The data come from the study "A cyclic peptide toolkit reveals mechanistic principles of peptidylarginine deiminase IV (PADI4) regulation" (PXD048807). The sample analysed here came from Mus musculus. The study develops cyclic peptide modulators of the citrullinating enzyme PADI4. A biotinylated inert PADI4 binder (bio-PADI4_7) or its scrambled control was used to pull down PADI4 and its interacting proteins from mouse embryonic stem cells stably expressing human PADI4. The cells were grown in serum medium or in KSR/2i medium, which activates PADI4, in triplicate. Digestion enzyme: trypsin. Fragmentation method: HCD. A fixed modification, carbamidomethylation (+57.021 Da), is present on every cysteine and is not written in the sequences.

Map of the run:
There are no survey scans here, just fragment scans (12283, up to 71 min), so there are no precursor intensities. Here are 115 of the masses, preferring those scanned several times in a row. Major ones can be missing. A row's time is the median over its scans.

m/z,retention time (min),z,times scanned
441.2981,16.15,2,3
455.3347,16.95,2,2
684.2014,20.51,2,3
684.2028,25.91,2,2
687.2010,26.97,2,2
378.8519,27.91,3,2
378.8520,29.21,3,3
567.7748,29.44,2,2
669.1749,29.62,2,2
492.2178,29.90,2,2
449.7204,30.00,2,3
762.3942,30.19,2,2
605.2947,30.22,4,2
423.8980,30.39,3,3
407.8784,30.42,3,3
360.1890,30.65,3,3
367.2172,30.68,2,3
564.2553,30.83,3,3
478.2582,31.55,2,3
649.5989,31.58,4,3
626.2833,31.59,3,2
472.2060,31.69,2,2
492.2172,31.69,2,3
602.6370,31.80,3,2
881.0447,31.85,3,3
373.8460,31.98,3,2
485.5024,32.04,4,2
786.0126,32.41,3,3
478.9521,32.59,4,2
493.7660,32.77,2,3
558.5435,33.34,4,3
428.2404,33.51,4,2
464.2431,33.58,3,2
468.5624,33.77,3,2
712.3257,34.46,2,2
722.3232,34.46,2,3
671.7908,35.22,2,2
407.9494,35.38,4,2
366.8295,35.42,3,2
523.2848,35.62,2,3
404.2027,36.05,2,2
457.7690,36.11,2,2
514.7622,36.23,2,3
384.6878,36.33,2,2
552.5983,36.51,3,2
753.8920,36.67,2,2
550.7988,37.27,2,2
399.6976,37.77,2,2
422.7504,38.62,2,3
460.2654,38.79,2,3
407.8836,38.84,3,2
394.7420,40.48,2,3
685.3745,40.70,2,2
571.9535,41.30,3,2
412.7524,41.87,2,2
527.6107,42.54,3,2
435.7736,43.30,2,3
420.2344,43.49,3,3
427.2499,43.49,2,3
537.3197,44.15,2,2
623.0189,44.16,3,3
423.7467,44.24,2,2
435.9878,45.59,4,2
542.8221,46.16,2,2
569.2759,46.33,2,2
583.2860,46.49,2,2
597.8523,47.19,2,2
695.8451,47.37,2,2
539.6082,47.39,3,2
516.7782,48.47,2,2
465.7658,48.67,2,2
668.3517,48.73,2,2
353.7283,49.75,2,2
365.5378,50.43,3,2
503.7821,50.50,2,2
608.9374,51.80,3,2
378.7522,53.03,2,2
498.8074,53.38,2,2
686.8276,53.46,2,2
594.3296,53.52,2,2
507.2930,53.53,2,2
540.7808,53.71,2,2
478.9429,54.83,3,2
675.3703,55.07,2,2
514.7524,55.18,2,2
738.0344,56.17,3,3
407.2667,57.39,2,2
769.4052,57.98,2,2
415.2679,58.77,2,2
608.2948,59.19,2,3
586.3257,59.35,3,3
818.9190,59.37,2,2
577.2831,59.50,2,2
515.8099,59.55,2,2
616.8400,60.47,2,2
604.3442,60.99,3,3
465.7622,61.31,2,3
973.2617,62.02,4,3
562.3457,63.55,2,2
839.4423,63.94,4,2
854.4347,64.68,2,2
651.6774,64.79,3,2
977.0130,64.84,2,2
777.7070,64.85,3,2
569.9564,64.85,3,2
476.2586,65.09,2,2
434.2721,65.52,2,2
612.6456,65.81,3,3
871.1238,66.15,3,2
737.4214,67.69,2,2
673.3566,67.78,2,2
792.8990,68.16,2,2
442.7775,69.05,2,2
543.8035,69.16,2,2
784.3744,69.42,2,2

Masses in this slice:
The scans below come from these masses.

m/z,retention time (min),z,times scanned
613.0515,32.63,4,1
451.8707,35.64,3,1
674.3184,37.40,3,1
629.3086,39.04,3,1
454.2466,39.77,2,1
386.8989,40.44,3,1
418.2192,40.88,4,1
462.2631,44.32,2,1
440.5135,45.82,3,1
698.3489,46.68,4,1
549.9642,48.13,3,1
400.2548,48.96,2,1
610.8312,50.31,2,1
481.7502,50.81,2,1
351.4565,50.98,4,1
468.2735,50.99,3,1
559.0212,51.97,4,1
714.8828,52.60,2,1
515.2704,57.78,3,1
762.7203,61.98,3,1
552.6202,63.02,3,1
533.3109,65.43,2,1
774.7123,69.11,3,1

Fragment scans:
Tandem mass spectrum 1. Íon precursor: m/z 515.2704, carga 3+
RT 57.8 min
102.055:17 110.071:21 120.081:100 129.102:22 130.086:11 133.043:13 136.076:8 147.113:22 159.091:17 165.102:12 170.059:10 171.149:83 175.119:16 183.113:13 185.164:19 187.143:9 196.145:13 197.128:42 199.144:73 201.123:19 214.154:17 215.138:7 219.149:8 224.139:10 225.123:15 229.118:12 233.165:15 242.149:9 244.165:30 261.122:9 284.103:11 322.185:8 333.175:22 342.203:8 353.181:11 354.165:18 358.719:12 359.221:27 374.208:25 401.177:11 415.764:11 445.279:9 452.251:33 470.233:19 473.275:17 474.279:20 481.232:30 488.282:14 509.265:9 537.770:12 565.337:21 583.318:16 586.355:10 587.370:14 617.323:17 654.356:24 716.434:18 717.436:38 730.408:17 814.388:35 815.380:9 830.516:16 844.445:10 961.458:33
Putative peptide: QLEVIFCALHGEK [0.99]
Fragment assignments: {"147.113": "y1", "333.175": "y3", "470.233": "y4", "583.318": "y5", "654.356": "y6", "814.388": "y7", "961.458": "y8", "481.232": "y8^2", "537.770": "y9^2", "242.149": "b2", "730.408": "b6", "129.102": "y1-H2O", "130.086": "y1-NH3", "224.139": "b2-H2O", "225.123": "b2-NH3", "353.181": "b3-H2O", "354.165": "b3-NH3", "452.251": "b4-H2O", "565.337": "b5-H2O", "214.154": "a2", "509.265": "precursor-H2O^3", "322.185": "internal ALH", "342.203": "internal LEV", "102.055": "imm. E", "110.071": "imm. H", "120.081": "imm. F", "133.043": "imm. C(cam)"}

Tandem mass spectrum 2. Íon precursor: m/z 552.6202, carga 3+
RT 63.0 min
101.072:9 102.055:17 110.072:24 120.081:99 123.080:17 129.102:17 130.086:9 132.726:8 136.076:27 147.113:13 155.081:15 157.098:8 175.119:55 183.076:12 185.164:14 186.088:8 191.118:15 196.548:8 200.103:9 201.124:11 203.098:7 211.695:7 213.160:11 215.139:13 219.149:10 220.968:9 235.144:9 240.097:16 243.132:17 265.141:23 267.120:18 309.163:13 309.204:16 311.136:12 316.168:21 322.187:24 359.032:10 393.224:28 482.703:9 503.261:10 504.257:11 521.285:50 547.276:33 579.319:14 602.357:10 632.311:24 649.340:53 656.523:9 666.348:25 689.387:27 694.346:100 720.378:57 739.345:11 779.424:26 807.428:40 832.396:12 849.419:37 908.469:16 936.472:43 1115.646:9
Putative peptide: RWFGFLEAQQAFR [0.99]
Fragment assignments: {"175.119": "y1", "322.187": "y2", "393.224": "y3", "521.285": "y4", "649.340": "y5", "720.378": "y6", "849.419": "y7", "547.276": "b4", "694.346": "b5", "807.428": "b6", "936.472": "b7", "504.257": "b8^2", "632.311": "b10^2", "832.396": "y7-NH3", "666.348": "a5", "200.103": "internal AQ", "215.139": "internal LE-CO", "243.132": "internal LE", "101.072": "imm. Q", "102.055": "imm. E", "120.081": "imm. F"}

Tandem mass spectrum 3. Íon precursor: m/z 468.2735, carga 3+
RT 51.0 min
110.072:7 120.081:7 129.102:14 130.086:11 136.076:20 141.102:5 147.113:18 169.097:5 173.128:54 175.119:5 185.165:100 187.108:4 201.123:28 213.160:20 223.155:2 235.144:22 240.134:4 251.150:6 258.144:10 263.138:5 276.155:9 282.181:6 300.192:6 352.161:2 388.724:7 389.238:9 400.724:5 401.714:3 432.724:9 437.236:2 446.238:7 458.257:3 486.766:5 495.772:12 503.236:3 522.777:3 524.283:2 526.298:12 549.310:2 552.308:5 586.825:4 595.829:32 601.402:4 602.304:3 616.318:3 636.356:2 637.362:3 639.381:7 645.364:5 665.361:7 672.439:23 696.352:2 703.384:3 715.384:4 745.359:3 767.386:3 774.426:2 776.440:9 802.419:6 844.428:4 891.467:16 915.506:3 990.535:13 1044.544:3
Putative peptide: LVSLVDHLHLEK [0.99]
Fragment assignments: {"147.113": "y1", "276.155": "y2", "389.238": "y3", "526.298": "y4", "639.381": "y5", "776.440": "y6", "388.724": "y6^2", "891.467": "y7", "446.238": "y7^2", "990.535": "y8", "495.772": "y8^2", "552.308": "y9^2", "595.829": "y10^2", "645.364": "y11^2", "213.160": "b2", "300.192": "b3", "129.102": "y1-H2O", "130.086": "y1-NH3", "258.144": "y2-H2O", "437.236": "y7-H2O^2", "486.766": "y8-H2O^2", "586.825": "y10-H2O^2", "636.356": "y11-H2O^2", "282.181": "b3-H2O", "185.165": "a2", "169.097": "internal VS-H2O", "173.128": "internal SL-CO", "187.108": "internal VS", "201.123": "internal SL", "223.155": "internal HL-CO", "251.150": "internal HL", "352.161": "internal VDH", "503.236": "internal DHLH", "110.072": "imm. H"}

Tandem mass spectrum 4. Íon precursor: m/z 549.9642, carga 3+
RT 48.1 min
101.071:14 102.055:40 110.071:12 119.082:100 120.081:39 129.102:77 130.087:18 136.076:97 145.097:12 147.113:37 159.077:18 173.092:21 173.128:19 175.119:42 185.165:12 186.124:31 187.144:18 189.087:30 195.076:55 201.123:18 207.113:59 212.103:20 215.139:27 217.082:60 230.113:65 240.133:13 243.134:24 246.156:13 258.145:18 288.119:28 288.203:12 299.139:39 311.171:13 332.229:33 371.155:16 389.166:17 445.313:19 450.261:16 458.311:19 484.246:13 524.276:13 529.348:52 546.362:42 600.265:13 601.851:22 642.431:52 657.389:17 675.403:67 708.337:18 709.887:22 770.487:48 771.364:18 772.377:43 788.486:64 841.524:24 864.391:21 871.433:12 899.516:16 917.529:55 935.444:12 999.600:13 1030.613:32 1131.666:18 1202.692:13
Putative peptide: TQSEATLEIETLGKK [0.99]
Fragment assignments: {"147.113": "y1", "332.229": "y3", "445.313": "y4", "546.362": "y5", "675.403": "y6", "788.486": "y7", "917.529": "y8", "1030.613": "y9", "1131.666": "y10", "1202.692": "y11", "601.851": "y11^2", "709.887": "y13^2", "230.113": "b2", "129.102": "y1-H2O", "130.087": "y1-NH3", "657.389": "y6-H2O", "899.516": "y8-H2O", "450.261": "y8-H2O^2", "212.103": "b2-H2O", "600.265": "b6-H2O", "288.119": "internal SEA", "389.166": "internal SEAT", "101.071": "imm. Q", "102.055": "imm. E"}

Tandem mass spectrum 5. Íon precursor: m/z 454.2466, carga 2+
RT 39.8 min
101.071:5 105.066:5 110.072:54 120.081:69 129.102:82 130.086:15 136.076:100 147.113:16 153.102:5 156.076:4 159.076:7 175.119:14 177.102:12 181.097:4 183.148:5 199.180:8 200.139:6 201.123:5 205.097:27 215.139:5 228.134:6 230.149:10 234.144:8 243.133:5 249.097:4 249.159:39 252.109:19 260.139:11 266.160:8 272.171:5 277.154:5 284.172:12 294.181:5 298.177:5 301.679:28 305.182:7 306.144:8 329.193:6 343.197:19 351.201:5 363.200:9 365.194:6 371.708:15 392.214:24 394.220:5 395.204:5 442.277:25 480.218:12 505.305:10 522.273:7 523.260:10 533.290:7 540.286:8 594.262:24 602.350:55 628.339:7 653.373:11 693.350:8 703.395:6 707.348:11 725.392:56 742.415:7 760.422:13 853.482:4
Putative peptide: FGTPLSASK [0.99]
Fragment assignments: {"147.113": "y1", "234.144": "y2", "305.182": "y3", "392.214": "y4", "505.305": "y5", "602.350": "y6", "301.679": "y6^2", "703.395": "y7", "760.422": "y8", "205.097": "b2", "306.144": "b3", "129.102": "y1-H2O", "130.086": "y1-NH3", "343.197": "y7-H2O^2", "742.415": "y8-H2O", "371.708": "y8-H2O^2", "177.102": "a2", "298.177": "internal PLS", "120.081": "imm. F"}

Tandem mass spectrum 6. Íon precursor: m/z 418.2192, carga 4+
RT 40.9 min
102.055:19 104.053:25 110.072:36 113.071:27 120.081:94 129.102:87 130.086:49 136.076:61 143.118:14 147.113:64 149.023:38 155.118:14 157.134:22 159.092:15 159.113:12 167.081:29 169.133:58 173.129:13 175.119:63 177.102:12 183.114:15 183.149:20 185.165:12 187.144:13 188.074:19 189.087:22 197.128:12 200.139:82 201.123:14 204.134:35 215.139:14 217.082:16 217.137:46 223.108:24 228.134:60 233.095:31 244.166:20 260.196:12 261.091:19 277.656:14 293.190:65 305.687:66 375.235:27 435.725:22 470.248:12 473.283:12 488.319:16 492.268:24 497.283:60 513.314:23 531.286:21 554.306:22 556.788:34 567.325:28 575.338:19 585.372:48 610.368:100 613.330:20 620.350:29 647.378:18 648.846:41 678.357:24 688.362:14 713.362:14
Putative peptide: IMEAIELHREETAK [0.99]
Fragment assignments: {"147.113": "y1", "435.725": "y7^2", "492.268": "y8^2", "556.788": "y9^2", "613.330": "y10^2", "648.846": "y11^2", "129.102": "y1-H2O", "130.086": "y1-NH3", "200.139": "y2-H2O", "201.123": "y2-NH3", "217.137": "a2", "102.055": "imm. E", "104.053": "imm. M", "110.072": "imm. H"}

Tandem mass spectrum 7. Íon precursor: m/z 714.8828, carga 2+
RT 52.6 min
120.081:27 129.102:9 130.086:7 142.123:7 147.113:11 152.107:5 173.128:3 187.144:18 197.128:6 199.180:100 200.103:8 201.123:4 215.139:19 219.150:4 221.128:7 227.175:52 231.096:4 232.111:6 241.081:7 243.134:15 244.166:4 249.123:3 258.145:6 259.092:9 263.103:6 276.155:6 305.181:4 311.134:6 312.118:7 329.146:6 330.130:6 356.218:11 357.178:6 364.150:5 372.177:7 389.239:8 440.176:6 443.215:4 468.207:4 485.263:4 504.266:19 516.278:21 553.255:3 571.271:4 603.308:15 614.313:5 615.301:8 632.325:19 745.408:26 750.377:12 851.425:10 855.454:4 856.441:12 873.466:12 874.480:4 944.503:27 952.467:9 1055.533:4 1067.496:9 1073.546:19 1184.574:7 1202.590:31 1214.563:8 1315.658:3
Putative peptide: LLEEAQLQDLEK [0.99]
Fragment assignments: {"147.113": "y1", "276.155": "y2", "389.239": "y3", "504.266": "y4", "632.325": "y5", "745.408": "y6", "873.466": "y7", "944.503": "y8", "1073.546": "y9", "1202.590": "y10", "227.175": "b2", "356.218": "b3", "485.263": "b4", "129.102": "y1-H2O", "130.086": "y1-NH3", "258.145": "y2-H2O", "614.313": "y5-H2O", "615.301": "y5-NH3", "855.454": "y7-H2O", "856.441": "y7-NH3", "1055.533": "y9-H2O", "1184.574": "y10-H2O", "199.180": "a2", "200.103": "internal AQ", "231.096": "internal EE-CO", "241.081": "internal EE-H2O", "243.134": "internal LE", "259.092": "internal EE", "311.134": "internal EAQ-H2O", "312.118": "internal EEA-H2O", "329.146": "internal EAQ", "330.130": "internal EEA", "357.178": "internal LQD", "372.177": "internal LEE", "443.215": "internal LEEA"}
Apparently also in the isolation window: LTFDTTFSPNTGK, 2+, precursor 714.85. Ions: b2 215.139, y3 305.181, y5 516.278, y6 603.308, y7 750.377, y8 851.425, y9 952.467, y10 1067.496, y11 1214.563

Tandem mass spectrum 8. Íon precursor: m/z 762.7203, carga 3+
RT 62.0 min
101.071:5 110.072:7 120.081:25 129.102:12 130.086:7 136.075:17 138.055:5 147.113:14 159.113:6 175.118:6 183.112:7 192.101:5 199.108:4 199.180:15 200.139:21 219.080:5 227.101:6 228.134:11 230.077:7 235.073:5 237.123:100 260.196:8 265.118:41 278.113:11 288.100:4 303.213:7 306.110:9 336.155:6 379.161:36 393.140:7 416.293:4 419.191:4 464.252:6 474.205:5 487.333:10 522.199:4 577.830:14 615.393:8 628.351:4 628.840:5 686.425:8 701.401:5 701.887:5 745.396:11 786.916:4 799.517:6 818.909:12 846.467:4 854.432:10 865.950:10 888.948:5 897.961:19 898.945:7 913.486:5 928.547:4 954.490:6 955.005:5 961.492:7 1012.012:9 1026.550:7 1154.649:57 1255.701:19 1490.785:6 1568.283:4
Putative peptide: TYNISAM(ox)SFTPEELAQALRK [0.99]
Fragment assignments: {"147.113": "y1", "303.213": "y2", "416.293": "y3", "487.333": "y4", "615.393": "y5", "686.425": "y6", "799.517": "y7", "928.547": "y8", "1154.649": "y10", "577.830": "y10^2", "1255.701": "y11", "628.351": "y11^2", "701.887": "y12^2", "745.396": "y13^2", "818.909": "y14^2", "854.432": "y15^2", "897.961": "y16^2", "954.490": "y17^2", "265.118": "b2", "379.161": "b3", "129.102": "y1-H2O", "130.086": "y1-NH3", "200.139": "y3-NH3^2", "786.916": "y14-CH4SO^2", "865.950": "y16-CH4SO^2", "888.948": "y16-H2O^2", "237.123": "a2", "199.108": "internal TP", "219.080": "internal AM(ox)", "227.101": "internal PE", "228.134": "internal NI", "235.073": "internal M(ox)S", "278.113": "internal YN", "288.100": "internal SAM(ox)-H2O", "306.110": "internal SAM(ox)", "336.155": "internal SFT", "393.140": "internal SAM(ox)S", "101.071": "imm. Q", "120.081": "imm. F", "136.075": "imm. Y"}

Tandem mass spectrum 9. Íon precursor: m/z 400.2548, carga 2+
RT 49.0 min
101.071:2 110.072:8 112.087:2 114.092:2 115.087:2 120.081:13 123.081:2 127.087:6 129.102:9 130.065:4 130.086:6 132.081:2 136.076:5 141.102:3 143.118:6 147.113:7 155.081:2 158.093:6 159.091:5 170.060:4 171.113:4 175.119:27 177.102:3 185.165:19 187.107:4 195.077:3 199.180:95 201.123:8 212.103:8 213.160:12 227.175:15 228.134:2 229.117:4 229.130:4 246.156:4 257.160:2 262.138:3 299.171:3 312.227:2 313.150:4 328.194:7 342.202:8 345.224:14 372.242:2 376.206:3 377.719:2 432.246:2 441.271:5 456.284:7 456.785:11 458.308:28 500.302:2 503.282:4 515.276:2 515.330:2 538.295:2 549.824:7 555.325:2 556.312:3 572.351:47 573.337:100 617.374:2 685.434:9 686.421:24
Putative peptide: LLDIVAR [0.95]
Fragment assignments: {"175.119": "y1", "246.156": "y2", "345.224": "y3", "458.308": "y4", "573.337": "y5", "686.421": "y6", "227.175": "b2", "342.202": "b3", "158.093": "y1-NH3", "229.130": "y2-NH3", "328.194": "y3-NH3", "555.325": "y5-H2O", "556.312": "y5-NH3", "199.180": "a2", "143.118": "internal VA-CO", "171.113": "internal VA", "185.165": "internal IV-CO", "201.123": "internal LD-CO", "213.160": "internal IV", "229.117": "internal LD", "441.271": "internal LDIV", "112.087": "imm. R-NH3"}

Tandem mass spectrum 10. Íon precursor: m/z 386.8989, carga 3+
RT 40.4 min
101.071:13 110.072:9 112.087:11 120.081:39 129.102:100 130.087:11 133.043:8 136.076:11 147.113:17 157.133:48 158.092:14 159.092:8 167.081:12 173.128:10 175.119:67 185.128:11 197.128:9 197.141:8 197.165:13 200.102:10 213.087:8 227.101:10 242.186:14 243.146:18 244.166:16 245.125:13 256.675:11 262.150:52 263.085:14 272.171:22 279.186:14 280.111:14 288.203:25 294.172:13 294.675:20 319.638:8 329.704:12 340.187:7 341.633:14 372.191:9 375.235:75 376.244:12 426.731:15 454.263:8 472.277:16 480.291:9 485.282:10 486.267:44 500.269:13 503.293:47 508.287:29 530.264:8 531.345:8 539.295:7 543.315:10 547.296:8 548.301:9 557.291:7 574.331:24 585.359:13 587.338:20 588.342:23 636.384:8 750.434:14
Putative peptide: LKETLAQLSR [0.98]
Fragment assignments: {"175.119": "y1", "262.150": "y2", "375.235": "y3", "503.293": "y4", "574.331": "y5", "242.186": "b2", "472.277": "b4", "585.359": "b5", "158.092": "y1-NH3", "245.125": "y2-NH3", "485.282": "y4-H2O", "486.267": "y4-NH3", "243.146": "y4-H2O^2", "454.263": "b4-H2O", "101.071": "imm. Q", "112.087": "imm. R-NH3"}

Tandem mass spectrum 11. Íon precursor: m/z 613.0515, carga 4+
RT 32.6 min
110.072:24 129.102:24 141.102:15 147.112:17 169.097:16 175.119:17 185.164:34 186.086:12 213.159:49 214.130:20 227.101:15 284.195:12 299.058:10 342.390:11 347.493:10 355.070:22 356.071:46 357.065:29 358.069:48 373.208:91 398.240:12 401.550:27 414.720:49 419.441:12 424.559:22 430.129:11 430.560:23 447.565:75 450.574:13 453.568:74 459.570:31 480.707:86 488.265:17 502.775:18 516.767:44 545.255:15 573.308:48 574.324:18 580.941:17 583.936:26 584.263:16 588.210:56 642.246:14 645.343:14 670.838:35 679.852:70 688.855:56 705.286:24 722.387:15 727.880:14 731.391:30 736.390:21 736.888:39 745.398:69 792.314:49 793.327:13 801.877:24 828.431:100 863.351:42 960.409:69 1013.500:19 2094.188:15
Putative peptide: GRPKPGSSQHLGSSLPASCGDPEK [0.99]
Fragment assignments: {"147.112": "y1", "373.208": "y3", "545.255": "y5", "705.286": "y6", "792.314": "y7", "863.351": "y8", "960.409": "y9", "480.707": "y9^2", "214.130": "b2", "516.767": "b10^2", "573.308": "b11^2", "401.550": "b12^3", "645.343": "b13^2", "430.560": "b13^3", "688.855": "b14^2", "459.570": "b14^3", "745.398": "b15^2", "129.102": "y1-H2O", "679.852": "b14-H2O^2", "736.390": "b15-H2O^2", "736.888": "b15-NH3^2", "141.102": "internal PA-CO", "169.097": "internal PA", "227.101": "internal PE", "588.210": "internal PASCGD", "110.072": "imm. H"}

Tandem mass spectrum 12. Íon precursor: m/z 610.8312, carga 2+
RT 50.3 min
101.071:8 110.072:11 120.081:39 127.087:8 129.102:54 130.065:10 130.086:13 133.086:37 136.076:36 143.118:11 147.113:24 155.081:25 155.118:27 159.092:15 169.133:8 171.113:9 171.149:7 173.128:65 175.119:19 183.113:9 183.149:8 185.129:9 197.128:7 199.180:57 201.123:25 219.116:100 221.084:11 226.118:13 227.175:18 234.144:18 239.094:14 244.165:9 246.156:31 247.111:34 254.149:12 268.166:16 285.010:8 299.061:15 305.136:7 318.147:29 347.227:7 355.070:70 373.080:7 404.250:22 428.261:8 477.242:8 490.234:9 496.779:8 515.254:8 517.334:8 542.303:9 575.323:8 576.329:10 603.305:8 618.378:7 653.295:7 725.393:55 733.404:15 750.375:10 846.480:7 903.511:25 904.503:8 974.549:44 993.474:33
Putative peptide: M(ox)VAGLDTIGLSK [0.99]
Fragment assignments: {"147.113": "y1", "234.144": "y2", "347.227": "y3", "404.250": "y4", "517.334": "y5", "618.378": "y6", "733.404": "y7", "846.480": "y8", "903.511": "y9", "974.549": "y10", "247.111": "b2", "318.147": "b3", "129.102": "y1-H2O", "130.086": "y1-NH3", "183.113": "b2-CH4SO", "254.149": "b3-CH4SO", "219.116": "a2"}

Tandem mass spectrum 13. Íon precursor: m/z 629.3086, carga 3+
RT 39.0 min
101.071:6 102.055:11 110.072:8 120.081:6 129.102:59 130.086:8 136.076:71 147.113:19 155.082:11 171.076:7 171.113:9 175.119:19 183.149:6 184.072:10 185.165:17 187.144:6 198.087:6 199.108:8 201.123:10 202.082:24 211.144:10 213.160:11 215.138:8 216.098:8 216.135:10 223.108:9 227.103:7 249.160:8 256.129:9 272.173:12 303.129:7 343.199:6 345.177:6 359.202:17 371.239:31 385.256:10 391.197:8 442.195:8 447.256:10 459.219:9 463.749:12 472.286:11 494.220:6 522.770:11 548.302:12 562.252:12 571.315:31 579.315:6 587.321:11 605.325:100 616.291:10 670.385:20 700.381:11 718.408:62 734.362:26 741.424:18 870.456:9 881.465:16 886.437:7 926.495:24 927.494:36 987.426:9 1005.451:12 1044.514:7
Putative peptide: SKEN(deam)GVSTNSYLGTSNVK [0.60]; else SKENGVSTN(deam)SYLGTSNVK [0.10]
The site of the modification is ambiguous.
Fragment assignments (best match): {"147.113": "y1", "447.256": "y4", "548.302": "y5", "605.325": "y6", "718.408": "y7", "881.465": "y8", "216.135": "b2", "345.177": "b3", "616.291": "b6", "1005.451": "b10", "129.102": "y1-H2O", "130.086": "y1-NH3", "343.199": "y3-NH3", "587.321": "y6-H2O", "199.108": "b2-NH3", "442.195": "b4-H2O", "987.426": "b10-H2O", "494.220": "b10-H2O^2", "303.129": "internal STN", "102.055": "imm. E", "136.076": "imm. Y"}

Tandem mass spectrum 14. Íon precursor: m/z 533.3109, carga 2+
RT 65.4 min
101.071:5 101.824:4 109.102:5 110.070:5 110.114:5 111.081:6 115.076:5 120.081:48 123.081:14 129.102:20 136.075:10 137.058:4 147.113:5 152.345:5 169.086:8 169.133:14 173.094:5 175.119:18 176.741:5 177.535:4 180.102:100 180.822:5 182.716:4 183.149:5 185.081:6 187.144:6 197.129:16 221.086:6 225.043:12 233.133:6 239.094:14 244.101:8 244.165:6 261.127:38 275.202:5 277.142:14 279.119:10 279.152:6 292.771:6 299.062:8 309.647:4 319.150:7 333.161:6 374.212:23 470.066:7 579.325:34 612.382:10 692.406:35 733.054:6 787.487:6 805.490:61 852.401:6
Putative peptide: LM(ox)LLGSIFR [0.95]
Fragment assignments: {"175.119": "y1", "579.325": "y5", "692.406": "y6", "805.490": "y7", "261.127": "b2", "374.212": "b3", "787.487": "y7-H2O", "197.129": "b2-CH4SO", "233.133": "a2", "120.081": "imm. F"}

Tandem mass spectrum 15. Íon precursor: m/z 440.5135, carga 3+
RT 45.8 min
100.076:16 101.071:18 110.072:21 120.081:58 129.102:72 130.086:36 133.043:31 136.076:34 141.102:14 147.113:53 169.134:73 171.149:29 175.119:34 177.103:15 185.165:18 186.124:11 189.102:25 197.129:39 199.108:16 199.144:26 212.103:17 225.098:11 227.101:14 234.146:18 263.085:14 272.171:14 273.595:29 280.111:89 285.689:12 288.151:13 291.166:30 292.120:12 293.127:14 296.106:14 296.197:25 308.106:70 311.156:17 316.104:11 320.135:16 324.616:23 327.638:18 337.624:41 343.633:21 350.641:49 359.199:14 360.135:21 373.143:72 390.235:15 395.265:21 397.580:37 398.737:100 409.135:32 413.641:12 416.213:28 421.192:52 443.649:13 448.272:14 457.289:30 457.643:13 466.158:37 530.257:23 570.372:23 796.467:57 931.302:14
Putative peptide: none found

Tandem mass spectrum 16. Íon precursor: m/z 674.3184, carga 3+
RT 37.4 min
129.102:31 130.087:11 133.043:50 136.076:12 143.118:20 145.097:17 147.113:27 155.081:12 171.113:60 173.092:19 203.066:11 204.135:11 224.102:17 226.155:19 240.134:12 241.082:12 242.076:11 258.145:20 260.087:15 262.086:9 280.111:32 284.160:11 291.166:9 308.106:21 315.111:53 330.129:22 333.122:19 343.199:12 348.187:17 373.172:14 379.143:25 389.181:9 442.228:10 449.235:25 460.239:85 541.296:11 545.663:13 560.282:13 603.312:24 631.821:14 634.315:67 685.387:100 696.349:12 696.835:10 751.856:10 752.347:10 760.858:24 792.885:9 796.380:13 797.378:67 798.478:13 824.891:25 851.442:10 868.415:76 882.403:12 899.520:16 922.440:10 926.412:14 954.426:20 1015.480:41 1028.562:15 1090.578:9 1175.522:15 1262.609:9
Putative peptide: LGSDGAEESM(ox)ETLPKPSEK [0.99]
Fragment assignments: {"147.113": "y1", "460.239": "y4", "685.387": "y6", "343.199": "y6^2", "798.478": "y7", "899.520": "y8", "1028.562": "y9", "631.821": "y11^2", "760.858": "y13^2", "796.380": "y14^2", "824.891": "y15^2", "882.403": "y16^2", "954.426": "y18^2", "171.113": "b2", "258.145": "b3", "373.172": "b4", "129.102": "y1-H2O", "130.087": "y1-NH3", "173.092": "y3-H2O^2", "442.228": "y4-H2O", "751.856": "y13-H2O^2", "752.347": "y13-NH3^2", "240.134": "b3-H2O", "143.118": "a2", "203.066": "internal SD", "226.155": "internal PK", "242.076": "internal GSD-H2O", "260.087": "internal GSD", "330.129": "internal AEE"}

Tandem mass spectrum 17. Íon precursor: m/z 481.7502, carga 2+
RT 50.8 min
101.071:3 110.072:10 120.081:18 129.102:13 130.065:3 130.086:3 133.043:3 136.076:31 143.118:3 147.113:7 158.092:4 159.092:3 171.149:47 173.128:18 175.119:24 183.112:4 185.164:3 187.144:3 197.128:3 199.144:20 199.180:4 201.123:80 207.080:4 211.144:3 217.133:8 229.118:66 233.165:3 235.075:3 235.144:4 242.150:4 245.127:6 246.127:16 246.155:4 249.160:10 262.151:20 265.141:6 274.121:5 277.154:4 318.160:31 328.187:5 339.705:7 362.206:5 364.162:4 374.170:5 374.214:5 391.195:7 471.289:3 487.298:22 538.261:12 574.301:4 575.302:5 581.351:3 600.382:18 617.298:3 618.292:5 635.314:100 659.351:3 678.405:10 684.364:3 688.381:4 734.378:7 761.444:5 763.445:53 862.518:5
Putative peptide: DLVPFESR [0.99]
Fragment assignments: {"175.119": "y1", "262.151": "y2", "391.195": "y3", "538.261": "y4", "635.314": "y5", "318.160": "y5^2", "734.378": "y6", "229.118": "b2", "328.187": "b3", "158.092": "y1-NH3", "245.127": "y2-NH3", "374.170": "y3-NH3", "617.298": "y5-H2O", "618.292": "y5-NH3", "201.123": "a2", "197.128": "internal VP", "120.081": "imm. F"}

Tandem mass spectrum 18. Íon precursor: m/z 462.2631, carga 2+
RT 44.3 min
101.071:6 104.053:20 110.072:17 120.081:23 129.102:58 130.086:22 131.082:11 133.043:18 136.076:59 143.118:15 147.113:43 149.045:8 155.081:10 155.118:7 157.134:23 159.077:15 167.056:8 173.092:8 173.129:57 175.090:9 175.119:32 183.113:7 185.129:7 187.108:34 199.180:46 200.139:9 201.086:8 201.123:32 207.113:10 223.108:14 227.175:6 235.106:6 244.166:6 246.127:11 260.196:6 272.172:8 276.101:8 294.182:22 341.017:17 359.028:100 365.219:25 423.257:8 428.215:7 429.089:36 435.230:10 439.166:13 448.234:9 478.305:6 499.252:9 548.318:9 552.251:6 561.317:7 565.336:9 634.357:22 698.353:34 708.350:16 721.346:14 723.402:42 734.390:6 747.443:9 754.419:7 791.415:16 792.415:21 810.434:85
Putative peptide: ISGTSIAFK [0.99]
Fragment assignments: {"147.113": "y1", "294.182": "y2", "365.219": "y3", "478.305": "y4", "565.336": "y5", "723.402": "y7", "810.434": "y8", "201.123": "b2", "129.102": "y1-H2O", "130.086": "y1-NH3", "183.113": "b2-H2O", "428.215": "b5-H2O", "173.129": "a2", "120.081": "imm. F"}

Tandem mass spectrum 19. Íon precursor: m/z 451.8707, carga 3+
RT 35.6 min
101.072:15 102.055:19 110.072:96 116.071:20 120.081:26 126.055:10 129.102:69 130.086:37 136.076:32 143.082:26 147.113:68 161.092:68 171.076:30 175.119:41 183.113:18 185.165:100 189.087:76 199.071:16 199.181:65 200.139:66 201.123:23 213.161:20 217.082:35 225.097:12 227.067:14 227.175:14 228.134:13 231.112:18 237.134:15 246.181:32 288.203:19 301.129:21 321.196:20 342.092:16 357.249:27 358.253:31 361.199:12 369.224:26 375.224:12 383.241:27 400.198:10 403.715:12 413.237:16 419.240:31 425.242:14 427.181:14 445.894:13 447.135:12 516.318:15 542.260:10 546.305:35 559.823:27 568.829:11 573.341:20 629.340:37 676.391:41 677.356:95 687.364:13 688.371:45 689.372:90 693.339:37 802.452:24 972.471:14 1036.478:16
Putative peptide: TSEDDIM(ox)YHVK [0.99]
Fragment assignments: {"147.113": "y1", "246.181": "y2", "383.241": "y3", "546.305": "y4", "693.339": "y5", "403.715": "y6^2", "1036.478": "y8", "189.087": "b2", "129.102": "y1-H2O", "130.086": "y1-NH3", "629.340": "y5-CH4SO", "171.076": "b2-H2O", "161.092": "a2", "400.198": "internal YHV", "447.135": "internal SEDD", "102.055": "imm. E", "110.072": "imm. H", "136.076": "imm. Y"}

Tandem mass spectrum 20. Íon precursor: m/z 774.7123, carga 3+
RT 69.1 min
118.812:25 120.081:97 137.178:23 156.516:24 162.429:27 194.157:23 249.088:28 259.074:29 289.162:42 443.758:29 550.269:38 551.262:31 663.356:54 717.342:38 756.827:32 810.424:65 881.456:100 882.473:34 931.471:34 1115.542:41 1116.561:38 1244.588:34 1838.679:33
Putative peptide: DRLSASSLTM(ox)ESFAFLW(kyn)AGGR [0.40]
Fragment assignments: {"289.162": "y3", "550.269": "y5", "663.356": "y6", "810.424": "y7", "881.456": "y8", "1115.542": "y10", "1244.588": "y11", "717.342": "b7", "931.471": "b9", "249.088": "internal TM(ox)", "120.081": "imm. F"}

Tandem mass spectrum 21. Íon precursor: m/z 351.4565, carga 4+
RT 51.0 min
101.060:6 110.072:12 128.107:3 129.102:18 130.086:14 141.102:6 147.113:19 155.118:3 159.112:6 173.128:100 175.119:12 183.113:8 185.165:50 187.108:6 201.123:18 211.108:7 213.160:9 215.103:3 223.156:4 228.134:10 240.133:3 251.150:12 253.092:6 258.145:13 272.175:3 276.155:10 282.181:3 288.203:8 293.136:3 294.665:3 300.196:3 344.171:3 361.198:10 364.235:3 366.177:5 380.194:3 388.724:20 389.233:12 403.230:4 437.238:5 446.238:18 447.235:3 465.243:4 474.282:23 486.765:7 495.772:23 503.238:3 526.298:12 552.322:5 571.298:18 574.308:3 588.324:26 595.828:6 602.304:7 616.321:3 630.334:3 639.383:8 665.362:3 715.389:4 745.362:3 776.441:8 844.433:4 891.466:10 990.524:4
Same neutral mass as scan 3, at another charge and at about the same time. Recurring here: scan 3's y4, y5, y6, y6^2, y7, y7^2, y8^2 and y10^2.
Putative peptide: LVSLVDHLHLEK [0.99]
Fragment assignments: {"147.113": "y1", "276.155": "y2", "526.298": "y4", "639.383": "y5", "776.441": "y6", "388.724": "y6^2", "891.466": "y7", "446.238": "y7^2", "495.772": "y8^2", "595.828": "y10^2", "213.160": "b2", "129.102": "y1-H2O", "130.086": "y1-NH3", "258.145": "y2-H2O", "486.765": "y8-H2O^2", "282.181": "b3-H2O", "185.165": "a2", "159.112": "internal VS-CO", "173.128": "internal SL-CO", "183.113": "internal SL-H2O", "187.108": "internal VS", "201.123": "internal SL", "215.103": "internal VD", "223.156": "internal HL-CO", "251.150": "internal HL", "253.092": "internal DH", "364.235": "internal LHL", "366.177": "internal DHL", "380.194": "internal HLE", "465.243": "internal LVDH", "503.238": "internal DHLH", "110.072": "imm. H"}

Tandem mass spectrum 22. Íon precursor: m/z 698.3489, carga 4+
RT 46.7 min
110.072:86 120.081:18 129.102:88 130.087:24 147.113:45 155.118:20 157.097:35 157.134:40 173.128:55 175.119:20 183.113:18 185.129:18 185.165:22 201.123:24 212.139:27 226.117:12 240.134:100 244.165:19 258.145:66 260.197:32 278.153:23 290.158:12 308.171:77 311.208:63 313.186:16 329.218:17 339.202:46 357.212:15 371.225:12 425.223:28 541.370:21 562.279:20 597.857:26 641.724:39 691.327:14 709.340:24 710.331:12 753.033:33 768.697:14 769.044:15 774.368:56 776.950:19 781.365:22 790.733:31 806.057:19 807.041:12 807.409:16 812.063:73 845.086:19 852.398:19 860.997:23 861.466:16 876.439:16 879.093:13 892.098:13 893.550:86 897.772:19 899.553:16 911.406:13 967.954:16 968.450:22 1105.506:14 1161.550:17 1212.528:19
Putative peptide: VGTVIGSNKLEQM(ox)PSKEDAVEHFMK [0.99]
Fragment assignments: {"147.113": "y1", "278.153": "y2", "425.223": "y3", "562.279": "y4", "691.327": "y5", "1105.506": "y9", "709.340": "y12^2", "911.406": "y15^2", "967.954": "y16^2", "774.368": "y20^3", "812.063": "y21^3", "845.086": "y22^3", "897.772": "y24^3", "157.097": "b2", "258.145": "b3", "357.212": "b4", "130.087": "y1-NH3", "240.134": "b3-H2O", "339.202": "b4-H2O", "129.102": "a2", "329.218": "a4", "173.128": "internal TV-CO", "183.113": "internal TV-H2O", "201.123": "internal TV", "313.186": "internal PSK", "110.072": "imm. H", "120.081": "imm. F", "968.450": "y16^2+i"}

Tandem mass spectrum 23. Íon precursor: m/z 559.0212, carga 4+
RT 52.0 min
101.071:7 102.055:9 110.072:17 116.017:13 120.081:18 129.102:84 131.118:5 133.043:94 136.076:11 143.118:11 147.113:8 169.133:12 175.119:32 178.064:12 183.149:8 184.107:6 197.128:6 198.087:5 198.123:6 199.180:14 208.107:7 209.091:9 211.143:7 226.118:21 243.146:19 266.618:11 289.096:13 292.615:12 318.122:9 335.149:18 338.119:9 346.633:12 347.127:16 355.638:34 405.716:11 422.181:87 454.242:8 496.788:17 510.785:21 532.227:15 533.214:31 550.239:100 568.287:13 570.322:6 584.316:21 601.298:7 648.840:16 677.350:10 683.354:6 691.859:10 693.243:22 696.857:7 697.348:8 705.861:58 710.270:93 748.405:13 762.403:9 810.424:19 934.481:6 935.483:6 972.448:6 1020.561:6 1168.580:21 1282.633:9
Putative peptide: KNPVSFHPLFEGGLCQSCR [0.99]
Fragment assignments: {"175.119": "y1", "335.149": "y2", "422.181": "y3", "550.239": "y4", "710.270": "y5", "355.638": "y5^2", "243.146": "b2", "810.424": "b7", "405.716": "b7^2", "454.242": "b8^2", "1020.561": "b9", "510.785": "b9^2", "584.316": "b10^2", "648.840": "b11^2", "677.350": "b12^2", "705.861": "b13^2", "762.403": "b14^2", "318.122": "y2-NH3", "532.227": "y4-H2O", "533.214": "y4-NH3", "266.618": "y4-H2O^2", "693.243": "y5-NH3", "346.633": "y5-H2O^2", "347.127": "y5-NH3^2", "226.118": "b2-NH3", "696.857": "b13-H2O^2", "697.348": "b13-NH3^2", "169.133": "internal PV-CO", "183.149": "internal PL-CO", "197.128": "internal PV", "211.143": "internal PL", "289.096": "internal CQ", "568.287": "internal PVSFH", "601.298": "internal PLFEGG", "101.071": "imm. Q", "102.055": "imm. E", "110.072": "imm. H", "120.081": "imm. F", "133.043": "imm. C(cam)"}

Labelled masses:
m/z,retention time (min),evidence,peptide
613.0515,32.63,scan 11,GRPKPGSSQHLGSSLPASCGDPEK
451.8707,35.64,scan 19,TSEDDIM(ox)YHVK
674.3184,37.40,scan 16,LGSDGAEESM(ox)ETLPKPSEK
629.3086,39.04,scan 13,SKEN(deam)GVSTNSYLGTSNVK (uncertain)
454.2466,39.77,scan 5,FGTPLSASK
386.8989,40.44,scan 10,LKETLAQLSR
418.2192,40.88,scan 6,IMEAIELHREETAK
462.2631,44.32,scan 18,ISGTSIAFK
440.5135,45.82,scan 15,no label
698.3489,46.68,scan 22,VGTVIGSNKLEQM(ox)PSKEDAVEHFMK
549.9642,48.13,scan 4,TQSEATLEIETLGKK
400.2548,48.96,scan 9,LLDIVAR
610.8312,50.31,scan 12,M(ox)VAGLDTIGLSK
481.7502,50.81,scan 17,DLVPFESR
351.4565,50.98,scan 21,LVSLVDHLHLEK
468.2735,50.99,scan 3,LVSLVDHLHLEK
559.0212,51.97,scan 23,KNPVSFHPLFEGGLCQSCR
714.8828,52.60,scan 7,LLEEAQLQDLEK
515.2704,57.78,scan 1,QLEVIFCALHGEK
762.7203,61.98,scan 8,TYNISAM(ox)SFTPEELAQALRK
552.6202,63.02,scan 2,RWFGFLEAQQAFR
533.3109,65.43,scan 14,LM(ox)LLGSIFR
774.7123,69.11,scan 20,DRLSASSLTM(ox)ESFAFLW(kyn)AGGR (only a guess)